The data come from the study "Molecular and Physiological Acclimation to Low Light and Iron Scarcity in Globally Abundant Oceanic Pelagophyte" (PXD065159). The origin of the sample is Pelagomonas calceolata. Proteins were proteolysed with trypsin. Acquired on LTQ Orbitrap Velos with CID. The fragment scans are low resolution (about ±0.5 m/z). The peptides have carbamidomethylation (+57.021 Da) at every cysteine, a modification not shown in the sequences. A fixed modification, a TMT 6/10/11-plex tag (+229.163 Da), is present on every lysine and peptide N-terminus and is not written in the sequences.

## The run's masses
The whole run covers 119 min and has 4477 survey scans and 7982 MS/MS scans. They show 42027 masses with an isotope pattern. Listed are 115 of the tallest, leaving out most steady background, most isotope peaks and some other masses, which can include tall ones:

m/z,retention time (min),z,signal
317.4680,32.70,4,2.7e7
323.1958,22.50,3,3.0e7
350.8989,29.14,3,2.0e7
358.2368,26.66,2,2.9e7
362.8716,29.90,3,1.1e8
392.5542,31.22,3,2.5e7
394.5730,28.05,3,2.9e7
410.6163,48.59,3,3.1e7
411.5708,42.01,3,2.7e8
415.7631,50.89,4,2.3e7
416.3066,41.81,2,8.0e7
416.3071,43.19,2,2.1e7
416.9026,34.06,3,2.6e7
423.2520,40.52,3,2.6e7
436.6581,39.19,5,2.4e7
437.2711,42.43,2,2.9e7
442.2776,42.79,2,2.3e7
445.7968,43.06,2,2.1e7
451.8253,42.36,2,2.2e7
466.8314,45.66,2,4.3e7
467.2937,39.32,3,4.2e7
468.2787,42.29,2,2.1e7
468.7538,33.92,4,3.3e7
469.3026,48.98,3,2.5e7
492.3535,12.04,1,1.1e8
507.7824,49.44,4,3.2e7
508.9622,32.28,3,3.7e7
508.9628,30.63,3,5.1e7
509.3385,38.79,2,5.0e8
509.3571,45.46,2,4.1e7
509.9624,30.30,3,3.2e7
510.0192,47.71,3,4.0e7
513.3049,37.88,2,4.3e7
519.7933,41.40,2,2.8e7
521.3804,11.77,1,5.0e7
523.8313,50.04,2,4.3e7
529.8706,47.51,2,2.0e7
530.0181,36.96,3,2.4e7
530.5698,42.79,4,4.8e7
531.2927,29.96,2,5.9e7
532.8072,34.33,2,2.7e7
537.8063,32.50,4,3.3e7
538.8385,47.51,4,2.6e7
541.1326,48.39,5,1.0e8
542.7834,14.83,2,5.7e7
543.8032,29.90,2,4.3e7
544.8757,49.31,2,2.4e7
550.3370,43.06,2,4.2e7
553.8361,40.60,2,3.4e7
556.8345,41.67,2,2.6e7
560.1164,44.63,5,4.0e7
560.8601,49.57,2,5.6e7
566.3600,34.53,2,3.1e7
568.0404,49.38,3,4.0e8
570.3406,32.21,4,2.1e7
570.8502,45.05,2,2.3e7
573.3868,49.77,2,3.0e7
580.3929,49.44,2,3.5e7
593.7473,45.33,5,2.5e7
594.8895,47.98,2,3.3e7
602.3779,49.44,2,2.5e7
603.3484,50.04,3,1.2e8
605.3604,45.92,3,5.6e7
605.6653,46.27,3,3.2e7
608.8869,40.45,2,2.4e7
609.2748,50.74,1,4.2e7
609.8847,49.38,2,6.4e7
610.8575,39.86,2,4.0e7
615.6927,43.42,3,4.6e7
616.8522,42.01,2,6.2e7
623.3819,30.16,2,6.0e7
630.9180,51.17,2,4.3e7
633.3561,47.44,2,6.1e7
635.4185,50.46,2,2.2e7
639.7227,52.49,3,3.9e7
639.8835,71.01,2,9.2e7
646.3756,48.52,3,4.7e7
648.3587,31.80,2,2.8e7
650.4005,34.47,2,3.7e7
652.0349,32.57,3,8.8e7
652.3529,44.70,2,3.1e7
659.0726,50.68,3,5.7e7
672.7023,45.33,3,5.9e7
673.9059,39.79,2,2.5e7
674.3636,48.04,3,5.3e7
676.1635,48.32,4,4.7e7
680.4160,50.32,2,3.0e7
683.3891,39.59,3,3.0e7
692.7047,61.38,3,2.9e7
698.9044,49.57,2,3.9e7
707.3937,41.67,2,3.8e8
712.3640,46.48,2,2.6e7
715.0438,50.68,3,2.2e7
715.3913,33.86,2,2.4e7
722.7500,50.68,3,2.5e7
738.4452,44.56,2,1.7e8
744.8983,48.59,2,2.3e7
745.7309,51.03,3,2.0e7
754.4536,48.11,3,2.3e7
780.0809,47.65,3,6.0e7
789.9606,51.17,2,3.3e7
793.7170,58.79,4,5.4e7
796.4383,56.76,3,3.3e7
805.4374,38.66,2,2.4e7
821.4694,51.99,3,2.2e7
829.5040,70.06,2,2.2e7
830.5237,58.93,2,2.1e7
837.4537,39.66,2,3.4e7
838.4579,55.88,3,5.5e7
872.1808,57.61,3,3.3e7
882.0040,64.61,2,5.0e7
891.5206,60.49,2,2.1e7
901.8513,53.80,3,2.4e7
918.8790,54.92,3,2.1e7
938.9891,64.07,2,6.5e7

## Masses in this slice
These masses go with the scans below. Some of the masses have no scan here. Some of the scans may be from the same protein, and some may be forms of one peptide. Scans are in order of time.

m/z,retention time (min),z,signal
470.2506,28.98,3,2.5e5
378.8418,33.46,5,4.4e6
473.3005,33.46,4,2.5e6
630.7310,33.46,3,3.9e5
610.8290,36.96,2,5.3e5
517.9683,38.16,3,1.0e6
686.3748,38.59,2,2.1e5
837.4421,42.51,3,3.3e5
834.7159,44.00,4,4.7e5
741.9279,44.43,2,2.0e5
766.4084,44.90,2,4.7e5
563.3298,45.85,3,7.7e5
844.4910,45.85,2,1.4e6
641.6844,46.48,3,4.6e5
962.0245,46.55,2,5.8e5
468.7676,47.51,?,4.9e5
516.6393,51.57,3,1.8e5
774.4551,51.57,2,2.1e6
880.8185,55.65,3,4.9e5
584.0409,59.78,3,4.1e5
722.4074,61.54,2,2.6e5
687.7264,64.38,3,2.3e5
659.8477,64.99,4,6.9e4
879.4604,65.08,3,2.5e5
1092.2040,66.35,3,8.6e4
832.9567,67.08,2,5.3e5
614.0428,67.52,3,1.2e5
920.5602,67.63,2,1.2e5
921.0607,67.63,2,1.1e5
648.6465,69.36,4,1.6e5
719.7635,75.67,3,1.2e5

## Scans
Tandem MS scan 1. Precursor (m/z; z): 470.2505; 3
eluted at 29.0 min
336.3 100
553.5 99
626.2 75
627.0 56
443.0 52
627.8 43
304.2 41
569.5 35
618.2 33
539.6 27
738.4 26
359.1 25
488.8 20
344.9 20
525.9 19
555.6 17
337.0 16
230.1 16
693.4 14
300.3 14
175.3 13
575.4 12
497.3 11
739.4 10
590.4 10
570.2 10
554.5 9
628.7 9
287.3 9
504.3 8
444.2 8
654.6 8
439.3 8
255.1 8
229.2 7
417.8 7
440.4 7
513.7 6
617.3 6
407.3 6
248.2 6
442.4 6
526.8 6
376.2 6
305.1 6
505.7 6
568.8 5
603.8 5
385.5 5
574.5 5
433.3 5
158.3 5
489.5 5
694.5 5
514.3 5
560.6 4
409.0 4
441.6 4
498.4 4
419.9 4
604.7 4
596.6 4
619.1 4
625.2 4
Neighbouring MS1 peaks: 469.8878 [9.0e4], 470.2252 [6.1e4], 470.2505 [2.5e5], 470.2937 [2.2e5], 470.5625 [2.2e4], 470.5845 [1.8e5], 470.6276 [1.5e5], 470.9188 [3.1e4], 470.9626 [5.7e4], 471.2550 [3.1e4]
Top hit: ARVDYAAEER
Posterior probability: 0.99
Lower-ranked matches: none
Protein: Uncharacterized protein (PECAL_4P27010, A0A8J2X0R8)
Fragment annotation: b4 2+ = 336.3 | b8 2+ = 553.5 | y2 = 304.2 | b9 2+ = 618.2 | y6 = 738.4 | b7 2+ = 488.8 | y1 = 175.3 | y5 = 575.4 | y6 isotope = 739.4 | y4 = 504.3 | b5 2+ = 417.8 | y3 = 433.3

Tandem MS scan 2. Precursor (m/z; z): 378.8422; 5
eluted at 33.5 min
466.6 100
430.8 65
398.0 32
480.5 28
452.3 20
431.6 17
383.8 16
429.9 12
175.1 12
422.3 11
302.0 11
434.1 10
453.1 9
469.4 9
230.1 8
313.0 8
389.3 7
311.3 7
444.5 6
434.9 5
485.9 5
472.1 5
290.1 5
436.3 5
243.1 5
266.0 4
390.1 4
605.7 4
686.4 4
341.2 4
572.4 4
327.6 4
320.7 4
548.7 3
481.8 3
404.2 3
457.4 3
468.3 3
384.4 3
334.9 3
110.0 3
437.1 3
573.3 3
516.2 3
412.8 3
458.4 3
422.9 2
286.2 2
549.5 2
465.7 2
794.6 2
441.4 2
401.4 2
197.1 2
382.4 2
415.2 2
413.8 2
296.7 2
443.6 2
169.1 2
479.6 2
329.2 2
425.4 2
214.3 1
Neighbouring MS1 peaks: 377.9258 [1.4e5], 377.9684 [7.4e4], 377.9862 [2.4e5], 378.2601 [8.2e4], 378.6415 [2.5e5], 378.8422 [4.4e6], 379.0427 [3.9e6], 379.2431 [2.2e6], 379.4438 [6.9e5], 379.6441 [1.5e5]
Top hit: VRPVLHVNKVDR
Posterior probability: 0.99
Lower-ranked matches: none
Protein: Tr-type G domain-containing protein (PECAL_5P09360, A0A8J2X5M9)
Fragment annotation: b6 2+ = 466.6 | y5 2+ = 430.8 | b5 2+ = 398.0 | y6 2+ = 480.5 | y1 = 175.1 | y10 3+ = 469.4 | y3 = 389.3 | y2 = 290.1 | b2-NH3 = 468.3 | immonium H = 110.0 | b5 = 794.6

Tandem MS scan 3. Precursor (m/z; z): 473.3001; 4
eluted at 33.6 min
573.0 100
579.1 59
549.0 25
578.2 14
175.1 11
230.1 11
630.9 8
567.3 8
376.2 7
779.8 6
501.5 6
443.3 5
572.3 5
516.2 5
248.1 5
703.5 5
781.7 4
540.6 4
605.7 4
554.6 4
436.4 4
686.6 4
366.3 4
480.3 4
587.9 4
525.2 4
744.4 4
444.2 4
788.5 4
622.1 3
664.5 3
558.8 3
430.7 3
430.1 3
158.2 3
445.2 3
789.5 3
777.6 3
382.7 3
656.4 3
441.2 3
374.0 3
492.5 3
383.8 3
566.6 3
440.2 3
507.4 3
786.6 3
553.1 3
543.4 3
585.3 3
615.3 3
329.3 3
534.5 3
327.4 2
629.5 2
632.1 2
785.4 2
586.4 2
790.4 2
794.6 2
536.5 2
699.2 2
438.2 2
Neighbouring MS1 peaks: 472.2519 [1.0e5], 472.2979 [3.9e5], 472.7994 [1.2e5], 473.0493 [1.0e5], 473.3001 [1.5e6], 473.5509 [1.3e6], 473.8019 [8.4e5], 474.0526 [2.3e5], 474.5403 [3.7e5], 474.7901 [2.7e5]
Top hit: VRPVLHVNKVDR
Posterior probability: 0.99
Lower-ranked matches: none
Protein: Tr-type G domain-containing protein (PECAL_5P09360, A0A8J2X5M9)
Fragment annotation: b8 2+ = 573.0 | y7 2+ = 549.0 | y1 = 175.1 | b1 = 329.3 | b5 = 794.6

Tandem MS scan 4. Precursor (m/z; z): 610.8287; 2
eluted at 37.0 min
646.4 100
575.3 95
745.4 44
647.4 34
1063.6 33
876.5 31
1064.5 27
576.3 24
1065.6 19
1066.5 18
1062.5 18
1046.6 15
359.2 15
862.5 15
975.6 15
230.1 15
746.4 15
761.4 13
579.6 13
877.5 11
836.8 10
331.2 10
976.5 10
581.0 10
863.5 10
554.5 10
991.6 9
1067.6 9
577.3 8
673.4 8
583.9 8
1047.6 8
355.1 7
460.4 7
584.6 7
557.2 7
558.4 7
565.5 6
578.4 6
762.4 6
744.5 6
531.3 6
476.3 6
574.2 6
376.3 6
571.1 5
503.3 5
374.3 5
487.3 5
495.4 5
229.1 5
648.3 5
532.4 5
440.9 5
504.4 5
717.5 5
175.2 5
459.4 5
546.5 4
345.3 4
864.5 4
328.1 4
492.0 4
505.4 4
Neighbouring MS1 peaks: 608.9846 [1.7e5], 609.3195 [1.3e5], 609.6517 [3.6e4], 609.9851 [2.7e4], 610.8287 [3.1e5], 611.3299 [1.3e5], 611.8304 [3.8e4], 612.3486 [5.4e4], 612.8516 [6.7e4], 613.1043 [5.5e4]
Top hit: ETDAVMVAR
Posterior probability: 0.99
Lower-ranked matches: none
Protein: Pyruvate kinase (PCAL00307_LOCUS4925, A0A7S4E4E5)
Fragment annotation: y6 = 646.4 | y5 or b3 = 575.3 | b5 = 745.4 | y6 isotope = 647.4 | b6 = 876.5 | b8 = 1046.6 | b1 = 359.2 | y8 = 862.5 | b7 = 975.6 | b5 isotope = 746.4 | y7 = 761.4 | b6 isotope = 877.5 | a1 = 331.2 | b7 isotope = 976.5 | y8 isotope = 863.5 | b8 isotope = 1047.6 | b2 = 460.4 | b3-H2O = 557.2 | y7 isotope = 762.4 | y7-NH3 = 744.5 | y4 = 476.3 | y2-NH3 = 229.1 | y1 = 175.2 | y4-NH3 = 459.4 | y3 = 345.3 | y3-NH3 = 328.1

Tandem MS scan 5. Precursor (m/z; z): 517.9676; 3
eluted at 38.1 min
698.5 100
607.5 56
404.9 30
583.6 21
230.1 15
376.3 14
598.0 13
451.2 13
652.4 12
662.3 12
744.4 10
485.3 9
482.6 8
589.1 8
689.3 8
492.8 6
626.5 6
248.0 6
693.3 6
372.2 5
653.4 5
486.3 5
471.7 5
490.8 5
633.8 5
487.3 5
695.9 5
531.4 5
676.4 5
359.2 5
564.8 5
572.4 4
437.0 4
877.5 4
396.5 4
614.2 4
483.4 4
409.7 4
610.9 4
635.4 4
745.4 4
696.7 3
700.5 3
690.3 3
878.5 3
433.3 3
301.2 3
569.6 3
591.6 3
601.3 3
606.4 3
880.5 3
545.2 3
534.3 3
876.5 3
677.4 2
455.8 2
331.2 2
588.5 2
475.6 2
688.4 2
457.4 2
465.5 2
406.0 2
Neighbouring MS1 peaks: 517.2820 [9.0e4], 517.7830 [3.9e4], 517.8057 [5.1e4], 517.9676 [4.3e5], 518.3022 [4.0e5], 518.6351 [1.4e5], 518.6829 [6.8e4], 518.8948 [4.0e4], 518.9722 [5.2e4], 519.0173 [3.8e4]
Top hit: AAISGDRFEK
Posterior probability: 0.85
Lower-ranked matches: something else (0.15)
Protein: DNA replication complex GINS protein PSF3 N-terminal domain-containing protein (PCAL00307_LOCUS19633, A0A7S4ECV8)
Fragment annotation: y4 2+ = 404.9 | y1 = 376.3 | b7 2+ = 451.2 | y3 = 652.4 | b6 = 744.4 | b3 = 485.3 | b2 = 372.2 | y3 isotope = 653.4 | y6 2+ = 490.8 | b4 = 572.4 | b6 isotope = 745.4 | b1 = 301.2 | y7 2+ = 534.3 | a3 = 457.4

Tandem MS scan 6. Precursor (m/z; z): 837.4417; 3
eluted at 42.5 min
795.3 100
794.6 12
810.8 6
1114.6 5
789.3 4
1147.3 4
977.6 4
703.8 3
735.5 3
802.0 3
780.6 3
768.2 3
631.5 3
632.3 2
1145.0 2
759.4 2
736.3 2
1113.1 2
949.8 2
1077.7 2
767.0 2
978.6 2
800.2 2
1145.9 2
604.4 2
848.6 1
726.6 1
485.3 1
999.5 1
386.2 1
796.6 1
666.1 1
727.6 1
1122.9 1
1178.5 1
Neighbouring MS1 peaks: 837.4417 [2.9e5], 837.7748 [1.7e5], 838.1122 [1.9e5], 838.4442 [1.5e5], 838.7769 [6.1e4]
Top hit: GVVFSEEQRPGTPM[Oxidation]VQM[Oxidation]K
Posterior probability: 0.80
Lower-ranked matches: something else (0.20)
Protein: Tr-type G domain-containing protein (PECAL_5P09360, A0A8J2X5M9), if the peptide is right
Fragment annotation: b9 2+ = 631.5

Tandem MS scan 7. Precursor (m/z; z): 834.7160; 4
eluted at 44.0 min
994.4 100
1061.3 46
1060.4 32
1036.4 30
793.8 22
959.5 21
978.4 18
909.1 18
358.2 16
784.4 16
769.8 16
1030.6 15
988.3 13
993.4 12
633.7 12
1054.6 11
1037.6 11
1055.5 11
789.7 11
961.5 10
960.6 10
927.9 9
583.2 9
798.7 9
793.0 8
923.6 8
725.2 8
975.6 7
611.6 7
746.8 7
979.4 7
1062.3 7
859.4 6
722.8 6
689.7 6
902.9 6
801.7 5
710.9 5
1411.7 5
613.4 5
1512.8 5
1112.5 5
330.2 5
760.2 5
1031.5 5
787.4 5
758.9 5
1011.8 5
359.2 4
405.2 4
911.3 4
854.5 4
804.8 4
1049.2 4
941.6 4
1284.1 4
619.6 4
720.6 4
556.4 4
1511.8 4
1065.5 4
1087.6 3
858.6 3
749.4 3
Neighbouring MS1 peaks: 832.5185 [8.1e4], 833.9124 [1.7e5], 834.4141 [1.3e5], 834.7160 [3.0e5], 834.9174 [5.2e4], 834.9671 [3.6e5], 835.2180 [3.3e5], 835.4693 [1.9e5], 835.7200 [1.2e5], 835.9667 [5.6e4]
Top hit: QPTGPPKTPEESLAGKAPLSAGETER
Posterior probability: 0.99
Lower-ranked matches: none
Protein: SH3 domain-containing protein (PECAL_1P09120, A0A8J2WE11)
Fragment annotation: y18 2+ = 1036.4 | y9 = 959.5 | b1 = 358.2 | b16 3+ = 769.8 | y10 = 1030.6 | b8 2+ = 633.7 | b25 3+ = 1054.6 | y24 3+ = 961.5 | y9 isotope = 960.6 | y23 3+ = 927.9 | b7 2+ = 583.2 | b4 = 613.4 | a1 = 330.2 | y10 isotope = 1031.5 | b1 isotope = 359.2 | y3 = 405.2 | b13 2+ = 911.3 | b12 2+ = 854.5 | y9-H2O = 941.6 | b3 = 556.4 | y15 2+ = 858.6 | y7 = 749.4

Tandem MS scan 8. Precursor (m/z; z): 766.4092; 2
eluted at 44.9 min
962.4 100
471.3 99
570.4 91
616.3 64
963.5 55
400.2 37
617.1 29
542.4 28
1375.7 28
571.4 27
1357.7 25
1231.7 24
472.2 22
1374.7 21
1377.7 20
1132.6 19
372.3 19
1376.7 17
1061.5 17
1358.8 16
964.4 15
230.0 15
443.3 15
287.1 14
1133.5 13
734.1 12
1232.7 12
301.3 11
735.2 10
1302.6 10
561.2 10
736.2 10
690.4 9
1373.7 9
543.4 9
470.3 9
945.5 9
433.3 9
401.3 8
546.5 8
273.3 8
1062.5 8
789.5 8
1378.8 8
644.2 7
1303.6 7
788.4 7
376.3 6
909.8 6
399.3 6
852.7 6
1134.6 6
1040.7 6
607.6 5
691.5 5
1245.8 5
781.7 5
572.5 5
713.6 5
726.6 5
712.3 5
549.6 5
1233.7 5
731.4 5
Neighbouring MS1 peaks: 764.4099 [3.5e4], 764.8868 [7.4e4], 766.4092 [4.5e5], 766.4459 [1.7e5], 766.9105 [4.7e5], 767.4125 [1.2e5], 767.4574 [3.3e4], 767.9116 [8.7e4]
Top hit: GLAVPNAGMTTDR
Posterior probability: 0.99
Lower-ranked matches: none
Protein: SH3 domain-containing protein (PECAL_1P09120, A0A8J2WE11)
Fragment annotation: y9 = 962.4 | b3 = 471.3 | b4 = 570.4 | y9 isotope = 963.5 | b2 = 400.2 | a4 = 542.4 | b4 isotope = 571.4 | b12 = 1357.7 | b3 isotope = 472.2 | y11 = 1132.6 | a2 = 372.3 | y10 = 1061.5 | b12 isotope = 1358.8 | a3 = 443.3 | b1 = 287.1 | y11 isotope = 1133.5 | y9-NH3 = 945.5 | y8 2+ = 433.3 | b2 isotope = 401.3 | y10 isotope = 1062.5 | y7 2+ = 376.3 | b7 = 852.7 | b9 = 1040.7

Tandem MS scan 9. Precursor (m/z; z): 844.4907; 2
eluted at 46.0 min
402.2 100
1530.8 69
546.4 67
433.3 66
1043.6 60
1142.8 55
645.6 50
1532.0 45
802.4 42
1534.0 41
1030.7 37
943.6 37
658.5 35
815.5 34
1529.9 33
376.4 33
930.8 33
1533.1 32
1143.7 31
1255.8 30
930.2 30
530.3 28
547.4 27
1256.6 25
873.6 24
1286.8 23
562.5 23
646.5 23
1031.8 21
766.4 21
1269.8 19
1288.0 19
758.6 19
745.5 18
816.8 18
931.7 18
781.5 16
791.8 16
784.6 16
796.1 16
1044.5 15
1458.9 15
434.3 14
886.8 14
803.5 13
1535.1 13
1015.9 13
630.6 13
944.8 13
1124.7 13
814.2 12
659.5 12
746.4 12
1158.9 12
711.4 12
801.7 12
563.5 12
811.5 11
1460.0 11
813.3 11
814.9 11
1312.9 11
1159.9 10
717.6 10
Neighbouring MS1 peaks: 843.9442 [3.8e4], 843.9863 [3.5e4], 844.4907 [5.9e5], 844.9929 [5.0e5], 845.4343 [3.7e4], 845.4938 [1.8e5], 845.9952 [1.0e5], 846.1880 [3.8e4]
Top hit: GDQQSGAGIVLGK
Posterior probability: 0.99
Lower-ranked matches: none
Protein: 2-isopropylmalate synthase (PECAL_6P04020, A0A8J2SZ46)
Fragment annotation: b2 = 402.2 | y3 = 546.4 | y2 = 433.3 | b9 = 1043.6 | b10 = 1142.8 | y4 = 645.6 | b6 = 802.4 | y9 = 1030.7 | y8 = 943.6 | b4 = 658.5 | y6 = 815.5 | y1 = 376.4 | b10 isotope = 1143.7 | b11 = 1255.8 | b3 = 530.3 | y3 isotope = 547.4 | b11 isotope = 1256.6 | b7 = 873.6 | y11 = 1286.8 | y4 isotope = 646.5 | y9 isotope = 1031.8 | y11-NH3 = 1269.8 | y11 isotope = 1288.0 | y5 = 758.6 | b5 = 745.5 | b9 isotope = 1044.5 | y2 isotope = 434.3 | y7 = 886.8 | b6 isotope = 803.5 | b10-H2O = 1124.7 | b4 isotope = 659.5 | y10 = 1158.9 | b12 = 1312.9 | y10 isotope = 1159.9

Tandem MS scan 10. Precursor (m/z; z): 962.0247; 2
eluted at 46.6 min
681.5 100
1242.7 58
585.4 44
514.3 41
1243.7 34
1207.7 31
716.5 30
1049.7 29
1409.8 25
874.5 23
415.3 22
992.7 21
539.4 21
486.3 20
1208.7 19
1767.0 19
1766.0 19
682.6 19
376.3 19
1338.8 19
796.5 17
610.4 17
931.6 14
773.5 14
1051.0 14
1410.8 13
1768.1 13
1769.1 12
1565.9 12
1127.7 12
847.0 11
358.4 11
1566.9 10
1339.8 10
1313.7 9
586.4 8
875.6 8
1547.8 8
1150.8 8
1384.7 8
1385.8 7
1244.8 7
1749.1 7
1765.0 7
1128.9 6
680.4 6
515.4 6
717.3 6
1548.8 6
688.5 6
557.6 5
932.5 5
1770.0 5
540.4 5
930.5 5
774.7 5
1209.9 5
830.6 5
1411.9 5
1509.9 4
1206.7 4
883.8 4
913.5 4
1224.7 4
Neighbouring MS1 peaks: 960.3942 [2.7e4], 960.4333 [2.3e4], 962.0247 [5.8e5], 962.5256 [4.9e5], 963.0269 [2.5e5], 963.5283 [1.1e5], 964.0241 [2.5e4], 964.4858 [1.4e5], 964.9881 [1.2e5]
Top hit: QGVAMGTGPVDAAYK
Posterior probability: 0.99
Lower-ranked matches: none
Protein: 2-isopropylmalate synthase (PECAL_6P04020, A0A8J2SZ46)
Fragment annotation: y4 = 681.5 | b11 = 1242.7 | b4 = 585.4 | b3 = 514.3 | b11 isotope = 1243.7 | y10 = 1207.7 | b5 = 716.5 | y8 = 1049.7 | y12 = 1409.8 | b7 = 874.5 | b2 = 415.3 | y7 = 992.7 | y2 = 539.4 | a3 = 486.3 | y10 isotope = 1208.7 | y4 isotope = 682.6 | y1 = 376.3 | y11 = 1338.8 | y5 = 796.5 | y3 = 610.4 | b8 = 931.6 | b6 = 773.5 | y12 isotope = 1410.8 | y14 = 1565.9 | b10 = 1127.7 | b1 = 358.4 | y14 isotope = 1566.9 | y11 isotope = 1339.8 | b12 = 1313.7 | b4 isotope = 586.4 | b7 isotope = 875.6 | b14 = 1547.8 | y9 = 1150.8 | b13 = 1384.7 | b13 isotope = 1385.8 | b3 isotope = 515.4 | b5 isotope = 717.3 | a5 = 688.5 | b8 isotope = 932.5 | y2 isotope = 540.4 | b8-H2O = 913.5 | b11-H2O = 1224.7

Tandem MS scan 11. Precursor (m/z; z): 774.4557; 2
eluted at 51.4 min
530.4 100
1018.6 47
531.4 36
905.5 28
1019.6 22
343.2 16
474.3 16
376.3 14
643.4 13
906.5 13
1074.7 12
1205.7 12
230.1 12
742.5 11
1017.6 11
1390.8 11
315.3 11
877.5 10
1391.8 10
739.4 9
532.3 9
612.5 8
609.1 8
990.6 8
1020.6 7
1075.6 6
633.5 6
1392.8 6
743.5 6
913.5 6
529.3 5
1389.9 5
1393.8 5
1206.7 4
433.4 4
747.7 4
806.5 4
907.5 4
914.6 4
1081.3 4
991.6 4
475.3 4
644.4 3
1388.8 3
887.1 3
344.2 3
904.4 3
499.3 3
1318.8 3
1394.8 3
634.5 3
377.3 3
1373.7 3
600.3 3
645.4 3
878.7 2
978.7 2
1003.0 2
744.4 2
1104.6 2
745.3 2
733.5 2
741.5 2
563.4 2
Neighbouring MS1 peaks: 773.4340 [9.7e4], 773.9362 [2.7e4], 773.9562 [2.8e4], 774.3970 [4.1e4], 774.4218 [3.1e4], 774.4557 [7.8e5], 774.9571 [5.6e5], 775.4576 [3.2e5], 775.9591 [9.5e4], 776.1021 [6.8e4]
Top hit: IMGPNYIPGK
Posterior probability: 0.99
Lower-ranked matches: none
Protein: Tr-type G domain-containing protein (PECAL_5P09360, A0A8J2X5M9)
Fragment annotation: y3 = 530.4 | b7 = 1018.6 | b6 = 905.5 | b7 isotope = 1019.6 | b1 = 343.2 | b2 = 474.3 | y1 = 376.3 | y4 = 643.4 | b6 isotope = 906.5 | y8 = 1074.7 | y9 = 1205.7 | b5 = 742.5 | y7 = 1017.6 | a1 = 315.3 | a6 = 877.5 | a7 = 990.6 | y8 isotope = 1075.6 | b5 isotope = 743.5 | y9 isotope = 1206.7 | y2 = 433.4 | y5 = 806.5 | b2 isotope = 475.3 | y4 isotope = 644.4 | y1 isotope = 377.3 | a4 = 600.3

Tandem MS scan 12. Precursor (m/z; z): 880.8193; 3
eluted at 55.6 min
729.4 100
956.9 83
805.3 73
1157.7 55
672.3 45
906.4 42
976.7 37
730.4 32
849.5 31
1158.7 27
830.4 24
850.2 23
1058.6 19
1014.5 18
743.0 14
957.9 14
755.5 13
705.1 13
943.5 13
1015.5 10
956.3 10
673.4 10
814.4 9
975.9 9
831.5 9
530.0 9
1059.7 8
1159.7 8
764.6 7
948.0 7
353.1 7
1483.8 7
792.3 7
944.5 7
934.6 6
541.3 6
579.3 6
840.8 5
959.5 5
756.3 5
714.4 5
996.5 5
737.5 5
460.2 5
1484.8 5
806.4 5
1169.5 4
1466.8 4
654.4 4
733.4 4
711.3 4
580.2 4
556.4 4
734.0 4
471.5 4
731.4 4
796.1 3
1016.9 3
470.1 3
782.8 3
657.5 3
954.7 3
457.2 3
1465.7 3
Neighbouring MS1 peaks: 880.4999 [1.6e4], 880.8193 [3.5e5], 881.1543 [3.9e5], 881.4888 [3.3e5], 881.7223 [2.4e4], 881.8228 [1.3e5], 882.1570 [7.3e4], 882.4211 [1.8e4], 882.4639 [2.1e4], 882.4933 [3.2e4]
Top hit: VQVTTGSGVVPTATVALTGPDGVER
Posterior probability: 0.99
Lower-ranked matches: none
Protein: 2-isopropylmalate synthase (PECAL_6P04020, A0A8J2SZ46)
Fragment annotation: y7 = 729.4 | b18 2+ = 956.9 | b15-H2O 2+ = 805.3 | b10 = 1157.7 | y6 = 672.3 | b17 2+ = 906.4 | y7 isotope = 730.4 | b16 2+ = 849.5 | b10 isotope = 1158.7 | y8 = 830.4 | b9 = 1058.6 | y10 = 1014.5 | b14-H2O 2+ = 755.5 | b13-H2O 2+ = 705.1 | y9 = 943.5 | y10 isotope = 1015.5 | y6 isotope = 673.4 | b15 2+ = 814.4 | y8 isotope = 831.5 | b9 2+ = 530.0 | b9 isotope = 1059.7 | b14 2+ = 764.6 | y15 = 1483.8 | y9 isotope = 944.5 | b8 = 959.5 | y10-H2O = 996.5 | y4 = 460.2 | y15 isotope = 1484.8 | y6-H2O = 654.4 | y15-H2O 2+ = 733.4 | y7-H2O = 711.3 | b3 = 556.4 | b4 = 657.5 | b2 = 457.2 | y15-H2O = 1465.7

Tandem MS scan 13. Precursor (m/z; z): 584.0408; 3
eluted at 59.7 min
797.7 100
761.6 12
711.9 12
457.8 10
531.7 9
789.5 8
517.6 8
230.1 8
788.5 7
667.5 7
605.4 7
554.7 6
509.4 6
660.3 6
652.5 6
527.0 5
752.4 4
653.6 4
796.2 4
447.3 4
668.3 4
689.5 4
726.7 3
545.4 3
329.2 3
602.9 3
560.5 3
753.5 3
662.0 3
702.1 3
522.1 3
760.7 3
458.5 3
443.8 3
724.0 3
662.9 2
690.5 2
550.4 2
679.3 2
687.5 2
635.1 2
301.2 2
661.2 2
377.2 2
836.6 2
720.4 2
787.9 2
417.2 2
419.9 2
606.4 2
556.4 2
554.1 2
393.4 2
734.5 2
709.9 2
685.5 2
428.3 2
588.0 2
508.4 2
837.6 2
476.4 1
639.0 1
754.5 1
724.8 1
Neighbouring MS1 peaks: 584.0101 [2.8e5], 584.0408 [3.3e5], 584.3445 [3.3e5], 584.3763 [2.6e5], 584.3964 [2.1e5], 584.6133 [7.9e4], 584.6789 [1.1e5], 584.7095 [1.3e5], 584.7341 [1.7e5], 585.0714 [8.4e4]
Top hit: VVKEFLEKA
Posterior probability: 0.85
Lower-ranked matches: something else (0.15)
Protein: Protoporphyrinogen oxidase (PCAL00307_LOCUS19627, A0A7S4A5K4)
Fragment annotation: y8 2+ = 711.9 | b4 2+ = 457.8 | b5 2+ = 531.7 | b7 2+ = 652.5 | y2 = 447.3 | y4 = 689.5 | b1 = 329.2 | y7 2+ = 662.0

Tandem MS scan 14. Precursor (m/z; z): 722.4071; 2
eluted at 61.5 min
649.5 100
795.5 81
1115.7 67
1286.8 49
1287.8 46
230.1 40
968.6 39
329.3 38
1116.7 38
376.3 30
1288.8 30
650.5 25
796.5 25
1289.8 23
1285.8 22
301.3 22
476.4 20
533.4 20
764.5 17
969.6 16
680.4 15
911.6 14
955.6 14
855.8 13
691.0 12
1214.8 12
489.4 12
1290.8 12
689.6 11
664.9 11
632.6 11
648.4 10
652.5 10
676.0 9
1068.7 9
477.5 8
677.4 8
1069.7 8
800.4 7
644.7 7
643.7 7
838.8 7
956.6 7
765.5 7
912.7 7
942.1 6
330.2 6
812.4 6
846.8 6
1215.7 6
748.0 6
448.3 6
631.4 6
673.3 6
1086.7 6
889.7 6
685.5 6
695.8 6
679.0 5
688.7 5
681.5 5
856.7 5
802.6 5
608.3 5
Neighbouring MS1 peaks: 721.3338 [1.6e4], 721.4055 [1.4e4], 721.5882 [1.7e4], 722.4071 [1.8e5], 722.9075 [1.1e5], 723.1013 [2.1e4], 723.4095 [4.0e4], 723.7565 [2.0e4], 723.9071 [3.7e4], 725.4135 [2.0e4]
Top hit: VFGFDCLK
Posterior probability: 0.99
Lower-ranked matches: none
Protein: Peptidase S9 prolyl oligopeptidase catalytic domain-containing protein (PECAL_2P04240, A0A8J2WVK8)
Fragment annotation: y3 = 649.5 | b5 = 795.5 | y7 = 1115.7 | y6 = 968.6 | b1 = 329.3 | y7 isotope = 1116.7 | y1 = 376.3 | y3 isotope = 650.5 | b5 isotope = 796.5 | a1 = 301.3 | b2 = 476.4 | b3 = 533.4 | y4 = 764.5 | y6 isotope = 969.6 | b4 = 680.4 | y5 = 911.6 | b6 = 955.6 | y2 = 489.4 | a4 = 652.5 | b7 = 1068.7 | b2 isotope = 477.5 | b6 isotope = 956.6 | y4 isotope = 765.5 | y5 isotope = 912.7 | a2 = 448.3 | y3-H2O = 631.4 | b4 isotope = 681.5

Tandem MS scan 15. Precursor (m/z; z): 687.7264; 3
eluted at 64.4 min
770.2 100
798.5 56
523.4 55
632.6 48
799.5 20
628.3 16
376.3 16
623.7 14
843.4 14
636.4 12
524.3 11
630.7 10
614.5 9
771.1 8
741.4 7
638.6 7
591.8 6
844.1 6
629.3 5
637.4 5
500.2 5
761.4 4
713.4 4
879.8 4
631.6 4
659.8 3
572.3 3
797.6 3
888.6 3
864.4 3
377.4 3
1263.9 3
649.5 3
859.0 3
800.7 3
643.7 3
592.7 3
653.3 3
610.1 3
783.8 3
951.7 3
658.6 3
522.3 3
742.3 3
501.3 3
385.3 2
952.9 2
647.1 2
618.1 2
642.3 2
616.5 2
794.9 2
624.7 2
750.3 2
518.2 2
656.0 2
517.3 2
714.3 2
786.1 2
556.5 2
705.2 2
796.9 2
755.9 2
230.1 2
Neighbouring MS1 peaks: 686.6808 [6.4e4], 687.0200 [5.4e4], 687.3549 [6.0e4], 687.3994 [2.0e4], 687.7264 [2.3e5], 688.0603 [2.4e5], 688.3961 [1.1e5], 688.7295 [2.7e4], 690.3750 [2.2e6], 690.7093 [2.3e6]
Top hit: AIAEAIPTDADQLFK
Posterior probability: 0.90
Lower-ranked matches: none
Protein: PWI domain-containing protein (PECAL_3P07200, A0A8J2X1T7)
Fragment annotation: b13 2+ = 770.2 | b6 = 798.5 | y2 = 523.4 | y9 2+ = 632.6 | b6 isotope = 799.5 | y1 = 376.3 | y9-H2O 2+ or y9-NH3 2+ = 623.7 | b14 2+ = 843.4 | y3 = 636.4 | y2 isotope = 524.3 | b4 = 614.5 | b10 2+ = 591.8 | y3 isotope = 637.4 | b12 2+ = 713.4 | y1 isotope = 377.4 | b11 2+ = 649.5

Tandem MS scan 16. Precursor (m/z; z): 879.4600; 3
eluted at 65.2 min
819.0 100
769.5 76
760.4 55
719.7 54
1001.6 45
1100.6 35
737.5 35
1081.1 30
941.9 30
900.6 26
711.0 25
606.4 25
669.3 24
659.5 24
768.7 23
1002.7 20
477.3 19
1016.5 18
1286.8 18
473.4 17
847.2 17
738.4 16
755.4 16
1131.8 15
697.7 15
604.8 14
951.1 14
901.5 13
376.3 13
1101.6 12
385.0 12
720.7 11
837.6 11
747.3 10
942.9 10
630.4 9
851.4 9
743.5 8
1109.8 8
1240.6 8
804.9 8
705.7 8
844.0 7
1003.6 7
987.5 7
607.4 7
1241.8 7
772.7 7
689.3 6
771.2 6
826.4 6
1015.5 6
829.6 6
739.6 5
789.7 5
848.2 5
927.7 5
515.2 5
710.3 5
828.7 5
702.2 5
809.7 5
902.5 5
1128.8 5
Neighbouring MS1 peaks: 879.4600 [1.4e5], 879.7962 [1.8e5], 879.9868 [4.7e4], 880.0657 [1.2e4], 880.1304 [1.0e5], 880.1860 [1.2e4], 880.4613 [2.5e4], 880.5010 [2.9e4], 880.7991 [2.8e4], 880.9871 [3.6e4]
Top hit: VARPDFYEETVVTYMETK
Posterior probability: 0.99
Lower-ranked matches: none
Protein: Uncharacterized protein (PCAL00307_LOCUS13277, A0A7S3ZYD0)
Fragment annotation: b10 2+ = 719.7 | y6 = 1001.6 | y7 = 1100.6 | y4 = 737.5 | y5 = 900.6 | y3 = 606.4 | b9 2+ = 669.3 | y6 isotope = 1002.7 | y2 = 477.3 | y4 isotope = 738.4 | y5 isotope = 901.5 | y1 = 376.3 | y7 isotope = 1101.6 | b5 2+ = 385.0 | y3 isotope = 607.4

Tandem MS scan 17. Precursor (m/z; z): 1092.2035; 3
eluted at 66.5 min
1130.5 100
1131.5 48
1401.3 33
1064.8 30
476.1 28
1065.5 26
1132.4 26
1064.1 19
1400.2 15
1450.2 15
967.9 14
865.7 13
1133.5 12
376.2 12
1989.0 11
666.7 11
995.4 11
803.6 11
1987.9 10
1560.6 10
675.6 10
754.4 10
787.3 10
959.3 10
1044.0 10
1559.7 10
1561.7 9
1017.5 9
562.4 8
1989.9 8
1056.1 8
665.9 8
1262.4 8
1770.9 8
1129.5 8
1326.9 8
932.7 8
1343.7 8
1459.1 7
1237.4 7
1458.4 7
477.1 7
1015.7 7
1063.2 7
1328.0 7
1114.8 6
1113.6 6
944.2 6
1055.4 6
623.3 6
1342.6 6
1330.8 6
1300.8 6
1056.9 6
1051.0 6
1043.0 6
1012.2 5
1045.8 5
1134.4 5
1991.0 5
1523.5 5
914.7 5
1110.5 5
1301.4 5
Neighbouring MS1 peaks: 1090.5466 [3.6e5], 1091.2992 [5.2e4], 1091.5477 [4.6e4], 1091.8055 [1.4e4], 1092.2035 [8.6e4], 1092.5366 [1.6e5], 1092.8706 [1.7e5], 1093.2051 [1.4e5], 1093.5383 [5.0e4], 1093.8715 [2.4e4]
Top hit: MDFMFNDPNGFGVNELREEQLGEK
Posterior probability: 0.99
Lower-ranked matches: none
Protein: Uncharacterized protein (PCAL00307_LOCUS13277, A0A7S3ZYD0)
Fragment annotation: b7 or y18 2+ = 1130.5 | b2 = 476.1 | y17-H2O 2+ = 1064.1 | y22 2+ = 1400.2 | b23 2+ = 1450.2 | y15 2+ = 967.9 | y13 2+ = 865.7 | y1 = 376.2 | y5 = 803.6 | y4 = 675.6 | b4 = 754.4 | y3 = 562.4 | y9 2+ = 665.9 | y21 2+ = 1326.9 | y6 = 932.7 | b2 isotope = 477.1 | b7-NH3 = 1113.6 | b3 = 623.3 | y9 = 1330.8 | b20 2+ = 1300.8

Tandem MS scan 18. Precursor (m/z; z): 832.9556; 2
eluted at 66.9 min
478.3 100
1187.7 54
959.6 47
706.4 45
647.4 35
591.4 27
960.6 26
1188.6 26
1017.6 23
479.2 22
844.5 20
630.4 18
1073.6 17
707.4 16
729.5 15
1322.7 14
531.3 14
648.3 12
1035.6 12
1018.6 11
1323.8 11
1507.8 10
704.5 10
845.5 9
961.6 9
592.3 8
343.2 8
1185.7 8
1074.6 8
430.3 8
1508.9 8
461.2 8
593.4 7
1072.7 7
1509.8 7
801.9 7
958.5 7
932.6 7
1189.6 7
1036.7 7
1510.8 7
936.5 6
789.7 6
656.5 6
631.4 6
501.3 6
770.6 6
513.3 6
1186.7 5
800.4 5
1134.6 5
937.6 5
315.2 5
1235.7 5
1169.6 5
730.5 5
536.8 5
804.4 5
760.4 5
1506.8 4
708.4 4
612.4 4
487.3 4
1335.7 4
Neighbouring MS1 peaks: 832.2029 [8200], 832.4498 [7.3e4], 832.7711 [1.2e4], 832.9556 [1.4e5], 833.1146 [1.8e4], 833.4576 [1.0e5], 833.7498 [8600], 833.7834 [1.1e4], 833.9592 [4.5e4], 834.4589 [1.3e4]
Top hit: LSTVVDDIDFGVR
Posterior probability: 0.99
Lower-ranked matches: none
Protein: Uncharacterized protein (PECAL_4P27010, A0A8J2X0R8)
Fragment annotation: y4 = 478.3 | b9 = 1187.7 | b7 = 959.6 | y6 = 706.4 | b7 isotope = 960.6 | b9 isotope = 1188.6 | y9-H2O = 1017.6 | y4 isotope = 479.2 | b6 = 844.5 | b4 = 630.4 | y6 isotope = 707.4 | b5 = 729.5 | y12 = 1322.7 | b3 = 531.3 | y9 = 1035.6 | y9-H2O isotope = 1018.6 | y12 isotope = 1323.8 | b6 isotope = 845.5 | b1 = 343.2 | b2 = 430.3 | y4-NH3 = 461.2 | b8 = 1072.7 | y9 isotope = 1036.7 | y8 = 936.5 | b4 isotope = 631.4 | b3-H2O = 513.3 | y10 = 1134.6 | a1 = 315.2 | y11 = 1235.7 | b9-H2O = 1169.6 | b5 isotope = 730.5 | y7-NH3 = 804.4 | b4-H2O = 612.4

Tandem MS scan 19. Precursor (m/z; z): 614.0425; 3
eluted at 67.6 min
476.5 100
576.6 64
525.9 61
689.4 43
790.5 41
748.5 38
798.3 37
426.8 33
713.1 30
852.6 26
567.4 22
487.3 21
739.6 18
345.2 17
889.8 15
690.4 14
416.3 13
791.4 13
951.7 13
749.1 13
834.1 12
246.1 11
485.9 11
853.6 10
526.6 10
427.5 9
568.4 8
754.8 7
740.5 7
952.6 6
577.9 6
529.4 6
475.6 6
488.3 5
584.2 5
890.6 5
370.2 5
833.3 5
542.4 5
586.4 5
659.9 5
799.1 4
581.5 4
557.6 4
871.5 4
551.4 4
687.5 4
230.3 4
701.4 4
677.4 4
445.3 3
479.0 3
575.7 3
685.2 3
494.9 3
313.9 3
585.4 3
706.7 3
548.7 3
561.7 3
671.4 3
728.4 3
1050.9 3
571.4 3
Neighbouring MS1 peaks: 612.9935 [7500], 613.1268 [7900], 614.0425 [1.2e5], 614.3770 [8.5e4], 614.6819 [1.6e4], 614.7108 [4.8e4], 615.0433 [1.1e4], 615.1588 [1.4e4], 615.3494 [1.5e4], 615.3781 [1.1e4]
Top hit: LSVPLIVVTSDAAVAR
Posterior probability: 0.99
Lower-ranked matches: none
Protein: Pyruvate kinase (PCAL00307_LOCUS4925, A0A7S4E4E5)
Fragment annotation: b7 2+ = 476.5 | b9 2+ = 576.6 | b8 2+ = 525.9 | y7 = 689.4 | y8 = 790.5 | b13 2+ = 748.5 | b14 2+ = 798.3 | b12 2+ = 713.1 | b6 = 852.6 | b9-H2O 2+ = 567.4 | y5 = 487.3 | b5 = 739.6 | y3 = 345.2 | y7 isotope = 690.4 | y4 = 416.3 | y8 isotope = 791.4 | b7 = 951.7 | y2 = 246.1 | y10-H2O 2+ = 485.9 | b6 isotope = 853.6 | b7 isotope = 952.6 | b3 = 529.4 | y5 isotope = 488.3 | y9-H2O = 871.5 | y11 2+ = 551.4 | y9 2+ = 445.3 | y10 2+ = 494.9 | y7-H2O = 671.4 | b8 = 1050.9

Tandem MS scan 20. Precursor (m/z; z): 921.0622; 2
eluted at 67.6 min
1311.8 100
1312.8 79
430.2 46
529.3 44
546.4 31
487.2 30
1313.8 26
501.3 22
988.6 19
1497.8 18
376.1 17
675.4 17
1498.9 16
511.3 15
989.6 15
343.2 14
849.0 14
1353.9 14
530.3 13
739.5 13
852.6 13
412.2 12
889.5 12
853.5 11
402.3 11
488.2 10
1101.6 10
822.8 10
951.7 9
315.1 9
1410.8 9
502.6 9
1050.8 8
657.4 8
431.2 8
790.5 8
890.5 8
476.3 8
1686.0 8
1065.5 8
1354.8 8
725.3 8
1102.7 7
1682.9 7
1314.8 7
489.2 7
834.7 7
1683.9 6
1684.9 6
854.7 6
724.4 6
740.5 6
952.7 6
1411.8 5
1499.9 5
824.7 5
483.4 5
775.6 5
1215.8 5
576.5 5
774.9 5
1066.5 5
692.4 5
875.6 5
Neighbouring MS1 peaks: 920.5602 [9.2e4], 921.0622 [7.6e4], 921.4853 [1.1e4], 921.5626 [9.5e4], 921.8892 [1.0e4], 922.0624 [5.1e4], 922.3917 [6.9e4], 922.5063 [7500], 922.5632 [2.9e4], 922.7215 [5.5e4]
Top hit: LSVPLIVVTSDAAVAR as its M+1 isotope
Posterior probability: 0.99
Lower-ranked matches: none
Protein: Pyruvate kinase (PCAL00307_LOCUS4925, A0A7S4E4E5)
Fragment annotation: y13 = 1311.8 | y13 isotope = 1312.8 | b2 = 430.2 | b3 = 529.3 | y5 = 487.2 | a3 = 501.3 | y10 = 988.6 | y15 = 1497.8 | y15 isotope = 1498.9 | b3-H2O = 511.3 | y10 isotope = 989.6 | b1 = 343.2 | b11 = 1353.9 | b3 isotope = 530.3 | b5 = 739.5 | b6 = 852.6 | b2-H2O = 412.2 | y9 = 889.5 | a2 = 402.3 | y5 isotope = 488.2 | y11 = 1101.6 | b7 = 951.7 | a1 = 315.1 | y14 = 1410.8 | b8 = 1050.8 | b2 isotope = 431.2 | y8 = 790.5 | y9 isotope = 890.5 | b11 isotope = 1354.8 | y11 isotope = 1102.7 | b6-H2O = 834.7 | b5 isotope = 740.5 | b7 isotope = 952.7 | y14 isotope = 1411.8 | a6 = 824.7

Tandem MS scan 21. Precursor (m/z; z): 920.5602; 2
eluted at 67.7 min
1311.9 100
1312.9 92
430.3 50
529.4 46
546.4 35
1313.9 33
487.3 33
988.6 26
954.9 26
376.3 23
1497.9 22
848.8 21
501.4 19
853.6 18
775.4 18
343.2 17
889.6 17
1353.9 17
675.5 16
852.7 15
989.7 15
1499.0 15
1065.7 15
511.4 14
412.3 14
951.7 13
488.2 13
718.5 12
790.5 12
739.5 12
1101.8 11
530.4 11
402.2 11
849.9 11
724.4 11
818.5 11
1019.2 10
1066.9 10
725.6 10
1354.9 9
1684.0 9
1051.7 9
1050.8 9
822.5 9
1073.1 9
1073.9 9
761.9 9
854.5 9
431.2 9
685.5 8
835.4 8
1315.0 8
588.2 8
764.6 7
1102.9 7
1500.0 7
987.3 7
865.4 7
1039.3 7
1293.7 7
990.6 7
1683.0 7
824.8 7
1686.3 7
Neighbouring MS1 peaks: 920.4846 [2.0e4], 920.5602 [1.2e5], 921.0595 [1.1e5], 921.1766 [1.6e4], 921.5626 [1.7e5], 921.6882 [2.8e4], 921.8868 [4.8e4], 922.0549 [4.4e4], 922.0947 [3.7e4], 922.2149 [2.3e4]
Same neutral mass as scan 19, at another charge and at about the same time. Shared peaks include that scan's b3, b5, b6, b7, b8, y5 and y8.
Top hit: LSVPLIVVTSDAAVAR
Posterior probability: 0.99
Lower-ranked matches: none
Protein: Pyruvate kinase (PCAL00307_LOCUS4925, A0A7S4E4E5)
Fragment annotation: y13 = 1311.9 | y13 isotope = 1312.9 | b2 = 430.3 | b3 = 529.4 | y5 = 487.3 | y10 = 988.6 | y15 = 1497.9 | a3 = 501.4 | b1 = 343.2 | y9 = 889.6 | b11 = 1353.9 | b6 = 852.7 | y10 isotope = 989.7 | y15 isotope = 1499.0 | b3-H2O = 511.4 | b2-H2O = 412.3 | b7 = 951.7 | y5 isotope = 488.2 | y8 = 790.5 | b5 = 739.5 | y11 = 1101.8 | b3 isotope = 530.4 | a2 = 402.2 | b11 isotope = 1354.9 | b8 = 1050.8 | b2 isotope = 431.2 | y11 isotope = 1102.9 | y13-H2O = 1293.7 | a6 = 824.8

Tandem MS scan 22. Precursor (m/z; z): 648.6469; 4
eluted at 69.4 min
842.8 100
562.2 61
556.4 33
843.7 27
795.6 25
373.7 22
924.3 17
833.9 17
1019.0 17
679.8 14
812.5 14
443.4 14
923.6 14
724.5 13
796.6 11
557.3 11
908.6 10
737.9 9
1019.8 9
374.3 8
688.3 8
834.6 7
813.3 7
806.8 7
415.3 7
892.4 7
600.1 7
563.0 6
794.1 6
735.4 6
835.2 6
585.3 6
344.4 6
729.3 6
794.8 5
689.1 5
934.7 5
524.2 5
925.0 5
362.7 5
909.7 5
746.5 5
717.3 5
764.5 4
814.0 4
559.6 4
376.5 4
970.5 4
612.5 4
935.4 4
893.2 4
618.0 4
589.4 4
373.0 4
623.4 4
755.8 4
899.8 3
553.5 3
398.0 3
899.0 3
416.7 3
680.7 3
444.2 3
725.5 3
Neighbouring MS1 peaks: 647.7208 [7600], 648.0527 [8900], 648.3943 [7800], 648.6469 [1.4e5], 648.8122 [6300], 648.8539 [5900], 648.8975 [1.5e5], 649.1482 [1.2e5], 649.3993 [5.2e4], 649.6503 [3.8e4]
Top hit: NVLPAALPLVEEVRDTIKR
Posterior probability: 0.99
Lower-ranked matches: none
Protein: Protoporphyrinogen oxidase (PCAL00307_LOCUS19627, A0A7S4A5K4)
Fragment annotation: y12 2+ = 842.8 | y12 3+ = 562.2 | b3 = 556.4 | b6 = 795.6 | y4 2+ = 373.7 | y16 2+ = 1019.0 | y16 3+ = 679.8 | b2 = 443.4 | b15 2+ = 923.6 | b5 = 724.5 | b6 isotope = 796.6 | b3 isotope = 557.3 | b7 = 908.6 | a2 = 415.3 | y11 2+ = 794.1 | y14 2+ = 934.7 | b7 isotope = 909.7 | y4 = 746.5 | b5 isotope = 725.5

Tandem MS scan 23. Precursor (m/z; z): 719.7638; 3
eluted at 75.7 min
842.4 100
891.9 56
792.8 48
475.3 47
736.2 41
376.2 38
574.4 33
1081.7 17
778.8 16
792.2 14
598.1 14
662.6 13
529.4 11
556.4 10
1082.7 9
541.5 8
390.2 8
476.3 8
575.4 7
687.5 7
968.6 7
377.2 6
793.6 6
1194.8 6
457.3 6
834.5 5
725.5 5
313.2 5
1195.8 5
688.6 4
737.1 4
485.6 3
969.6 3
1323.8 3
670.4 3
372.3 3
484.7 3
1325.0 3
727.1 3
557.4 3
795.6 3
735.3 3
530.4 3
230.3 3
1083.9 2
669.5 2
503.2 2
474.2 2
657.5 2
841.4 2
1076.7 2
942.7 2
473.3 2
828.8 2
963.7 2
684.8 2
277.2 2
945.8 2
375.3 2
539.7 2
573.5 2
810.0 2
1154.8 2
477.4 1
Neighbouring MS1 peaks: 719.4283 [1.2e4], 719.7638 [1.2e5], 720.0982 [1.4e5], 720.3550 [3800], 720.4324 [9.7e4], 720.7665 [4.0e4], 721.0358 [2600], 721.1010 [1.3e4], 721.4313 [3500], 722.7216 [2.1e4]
Top hit: WLPVGDAILEM[Oxidation]IVVK
Posterior probability: 0.99
Lower-ranked matches: none
Protein: Tr-type G domain-containing protein (PECAL_5P09360, A0A8J2X5M9)
Fragment annotation: b13 2+ = 842.4 | b14 2+ = 891.9 | b12 2+ = 792.8 | y2 = 475.3 | b11 2+ = 736.2 | y1 = 376.2 | y3 = 574.4 | b8 = 1081.7 | b9 2+ = 598.1 | b10 2+ = 662.6 | b2 = 529.4 | y3-H2O = 556.4 | b8 isotope = 1082.7 | b8 2+ = 541.5 | y2 isotope = 476.3 | y3 isotope = 575.4 | y4 = 687.5 | b7 = 968.6 | y1 isotope = 377.2 | b9 = 1194.8 | y2-H2O = 457.3 | y5 = 834.5 | b4 = 725.5 | b9 isotope = 1195.8 | b7 isotope = 969.6 | b10 = 1323.8 | b7 2+ = 484.7 | b10 isotope = 1325.0 | b11-H2O 2+ = 727.1 | b2 isotope = 530.4 | y4-H2O = 669.5 | y7 = 1076.7

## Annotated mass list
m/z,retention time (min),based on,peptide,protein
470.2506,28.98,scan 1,ARVDYAAEER,Uncharacterized protein (A0A8J2X0R8)
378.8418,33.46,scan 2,VRPVLHVNKVDR,Tr-type G domain-containing protein (A0A8J2X5M9)
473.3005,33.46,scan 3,VRPVLHVNKVDR,Tr-type G domain-containing protein (A0A8J2X5M9)
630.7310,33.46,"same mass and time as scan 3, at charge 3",VRPVLHVNKVDR,Tr-type G domain-containing protein (A0A8J2X5M9)
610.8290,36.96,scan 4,ETDAVMVAR,Pyruvate kinase (A0A7S4E4E5)
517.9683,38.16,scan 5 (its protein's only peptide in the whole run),AAISGDRFEK,DNA replication complex GINS protein PSF3 N-terminal domain-containing protein (A0A7S4ECV8) (rests on one peptide)
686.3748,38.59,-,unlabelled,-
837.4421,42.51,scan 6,GVVFSEEQRPGTPM[Oxidation]VQM[Oxidation]K (uncertain),"Tr-type G domain-containing protein (A0A8J2X5M9), if the peptide is right"
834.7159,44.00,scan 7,QPTGPPKTPEESLAGKAPLSAGETER,SH3 domain-containing protein (A0A8J2WE11)
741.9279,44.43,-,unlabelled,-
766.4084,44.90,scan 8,GLAVPNAGMTTDR,SH3 domain-containing protein (A0A8J2WE11)
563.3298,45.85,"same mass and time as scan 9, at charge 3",GDQQSGAGIVLGK,2-isopropylmalate synthase (A0A8J2SZ46)
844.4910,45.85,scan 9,GDQQSGAGIVLGK,2-isopropylmalate synthase (A0A8J2SZ46)
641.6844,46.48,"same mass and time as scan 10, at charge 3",QGVAMGTGPVDAAYK,2-isopropylmalate synthase (A0A8J2SZ46)
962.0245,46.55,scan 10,QGVAMGTGPVDAAYK,2-isopropylmalate synthase (A0A8J2SZ46)
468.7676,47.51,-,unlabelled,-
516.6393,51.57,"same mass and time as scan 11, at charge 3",IMGPNYIPGK,Tr-type G domain-containing protein (A0A8J2X5M9)
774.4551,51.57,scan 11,IMGPNYIPGK,Tr-type G domain-containing protein (A0A8J2X5M9)
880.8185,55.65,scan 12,VQVTTGSGVVPTATVALTGPDGVER,2-isopropylmalate synthase (A0A8J2SZ46)
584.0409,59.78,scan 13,VVKEFLEKA,Protoporphyrinogen oxidase (A0A7S4A5K4)
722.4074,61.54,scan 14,VFGFDCLK,Peptidase S9 prolyl oligopeptidase catalytic domain-containing protein (A0A8J2WVK8)
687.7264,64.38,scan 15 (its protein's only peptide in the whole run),AIAEAIPTDADQLFK,PWI domain-containing protein (A0A8J2X1T7) (rests on one peptide)
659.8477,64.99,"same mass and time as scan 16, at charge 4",VARPDFYEETVVTYMETK,Uncharacterized protein (A0A7S3ZYD0)
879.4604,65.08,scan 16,VARPDFYEETVVTYMETK,Uncharacterized protein (A0A7S3ZYD0)
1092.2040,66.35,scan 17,MDFMFNDPNGFGVNELREEQLGEK,Uncharacterized protein (A0A7S3ZYD0)
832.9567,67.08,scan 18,LSTVVDDIDFGVR,Uncharacterized protein (A0A8J2X0R8)
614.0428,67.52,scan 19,LSVPLIVVTSDAAVAR,Pyruvate kinase (A0A7S4E4E5)
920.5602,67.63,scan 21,LSVPLIVVTSDAAVAR,Pyruvate kinase (A0A7S4E4E5)
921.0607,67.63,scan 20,LSVPLIVVTSDAAVAR as its M+1 isotope,Pyruvate kinase (A0A7S4E4E5)
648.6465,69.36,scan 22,NVLPAALPLVEEVRDTIKR,Protoporphyrinogen oxidase (A0A7S4A5K4)
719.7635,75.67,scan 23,WLPVGDAILEM[Oxidation]IVVK,Tr-type G domain-containing protein (A0A8J2X5M9)

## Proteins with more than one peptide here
- Scans 1 and 18: 2 peptides of Uncharacterized protein (PECAL_4P27010, A0A8J2X0R8). These scans cover residues 161-170 and 550-562 of its 717 residues.
- Scans 2, 3, 11 and 23: 3 peptides of Tr-type G domain-containing protein (PECAL_5P09360, A0A8J2X5M9). These scans cover residues 181-192, 354-368 and 442-451 of its 871 residues. Scan 6 may belong here too.
- Scans 4, 19, 20 and 21: 2 peptides of Pyruvate kinase (PCAL00307_LOCUS4925, A0A7S4E4E5). These scans cover residues 256-264 and 418-433 of its 512 residues.
- Scans 7 and 8: 2 peptides of SH3 domain-containing protein (PECAL_1P09120, A0A8J2WE11). These scans cover residues 566-578 and 588-613 of its 709 residues.
- Scans 9, 10 and 12: 3 peptides of 2-isopropylmalate synthase (PECAL_6P04020, A0A8J2SZ46). These scans cover residues 390-402 and 468-507 of its 603 residues.
- Scans 13 and 22: 2 peptides of Protoporphyrinogen oxidase (PCAL00307_LOCUS19627, A0A7S4A5K4). These scans cover residues 361-379 and 551-559 of its 559 residues.
- Scans 16 and 17: 2 peptides of Uncharacterized protein (PCAL00307_LOCUS13277, A0A7S3ZYD0). These scans cover residues 85-102 and 113-136 of its 191 residues.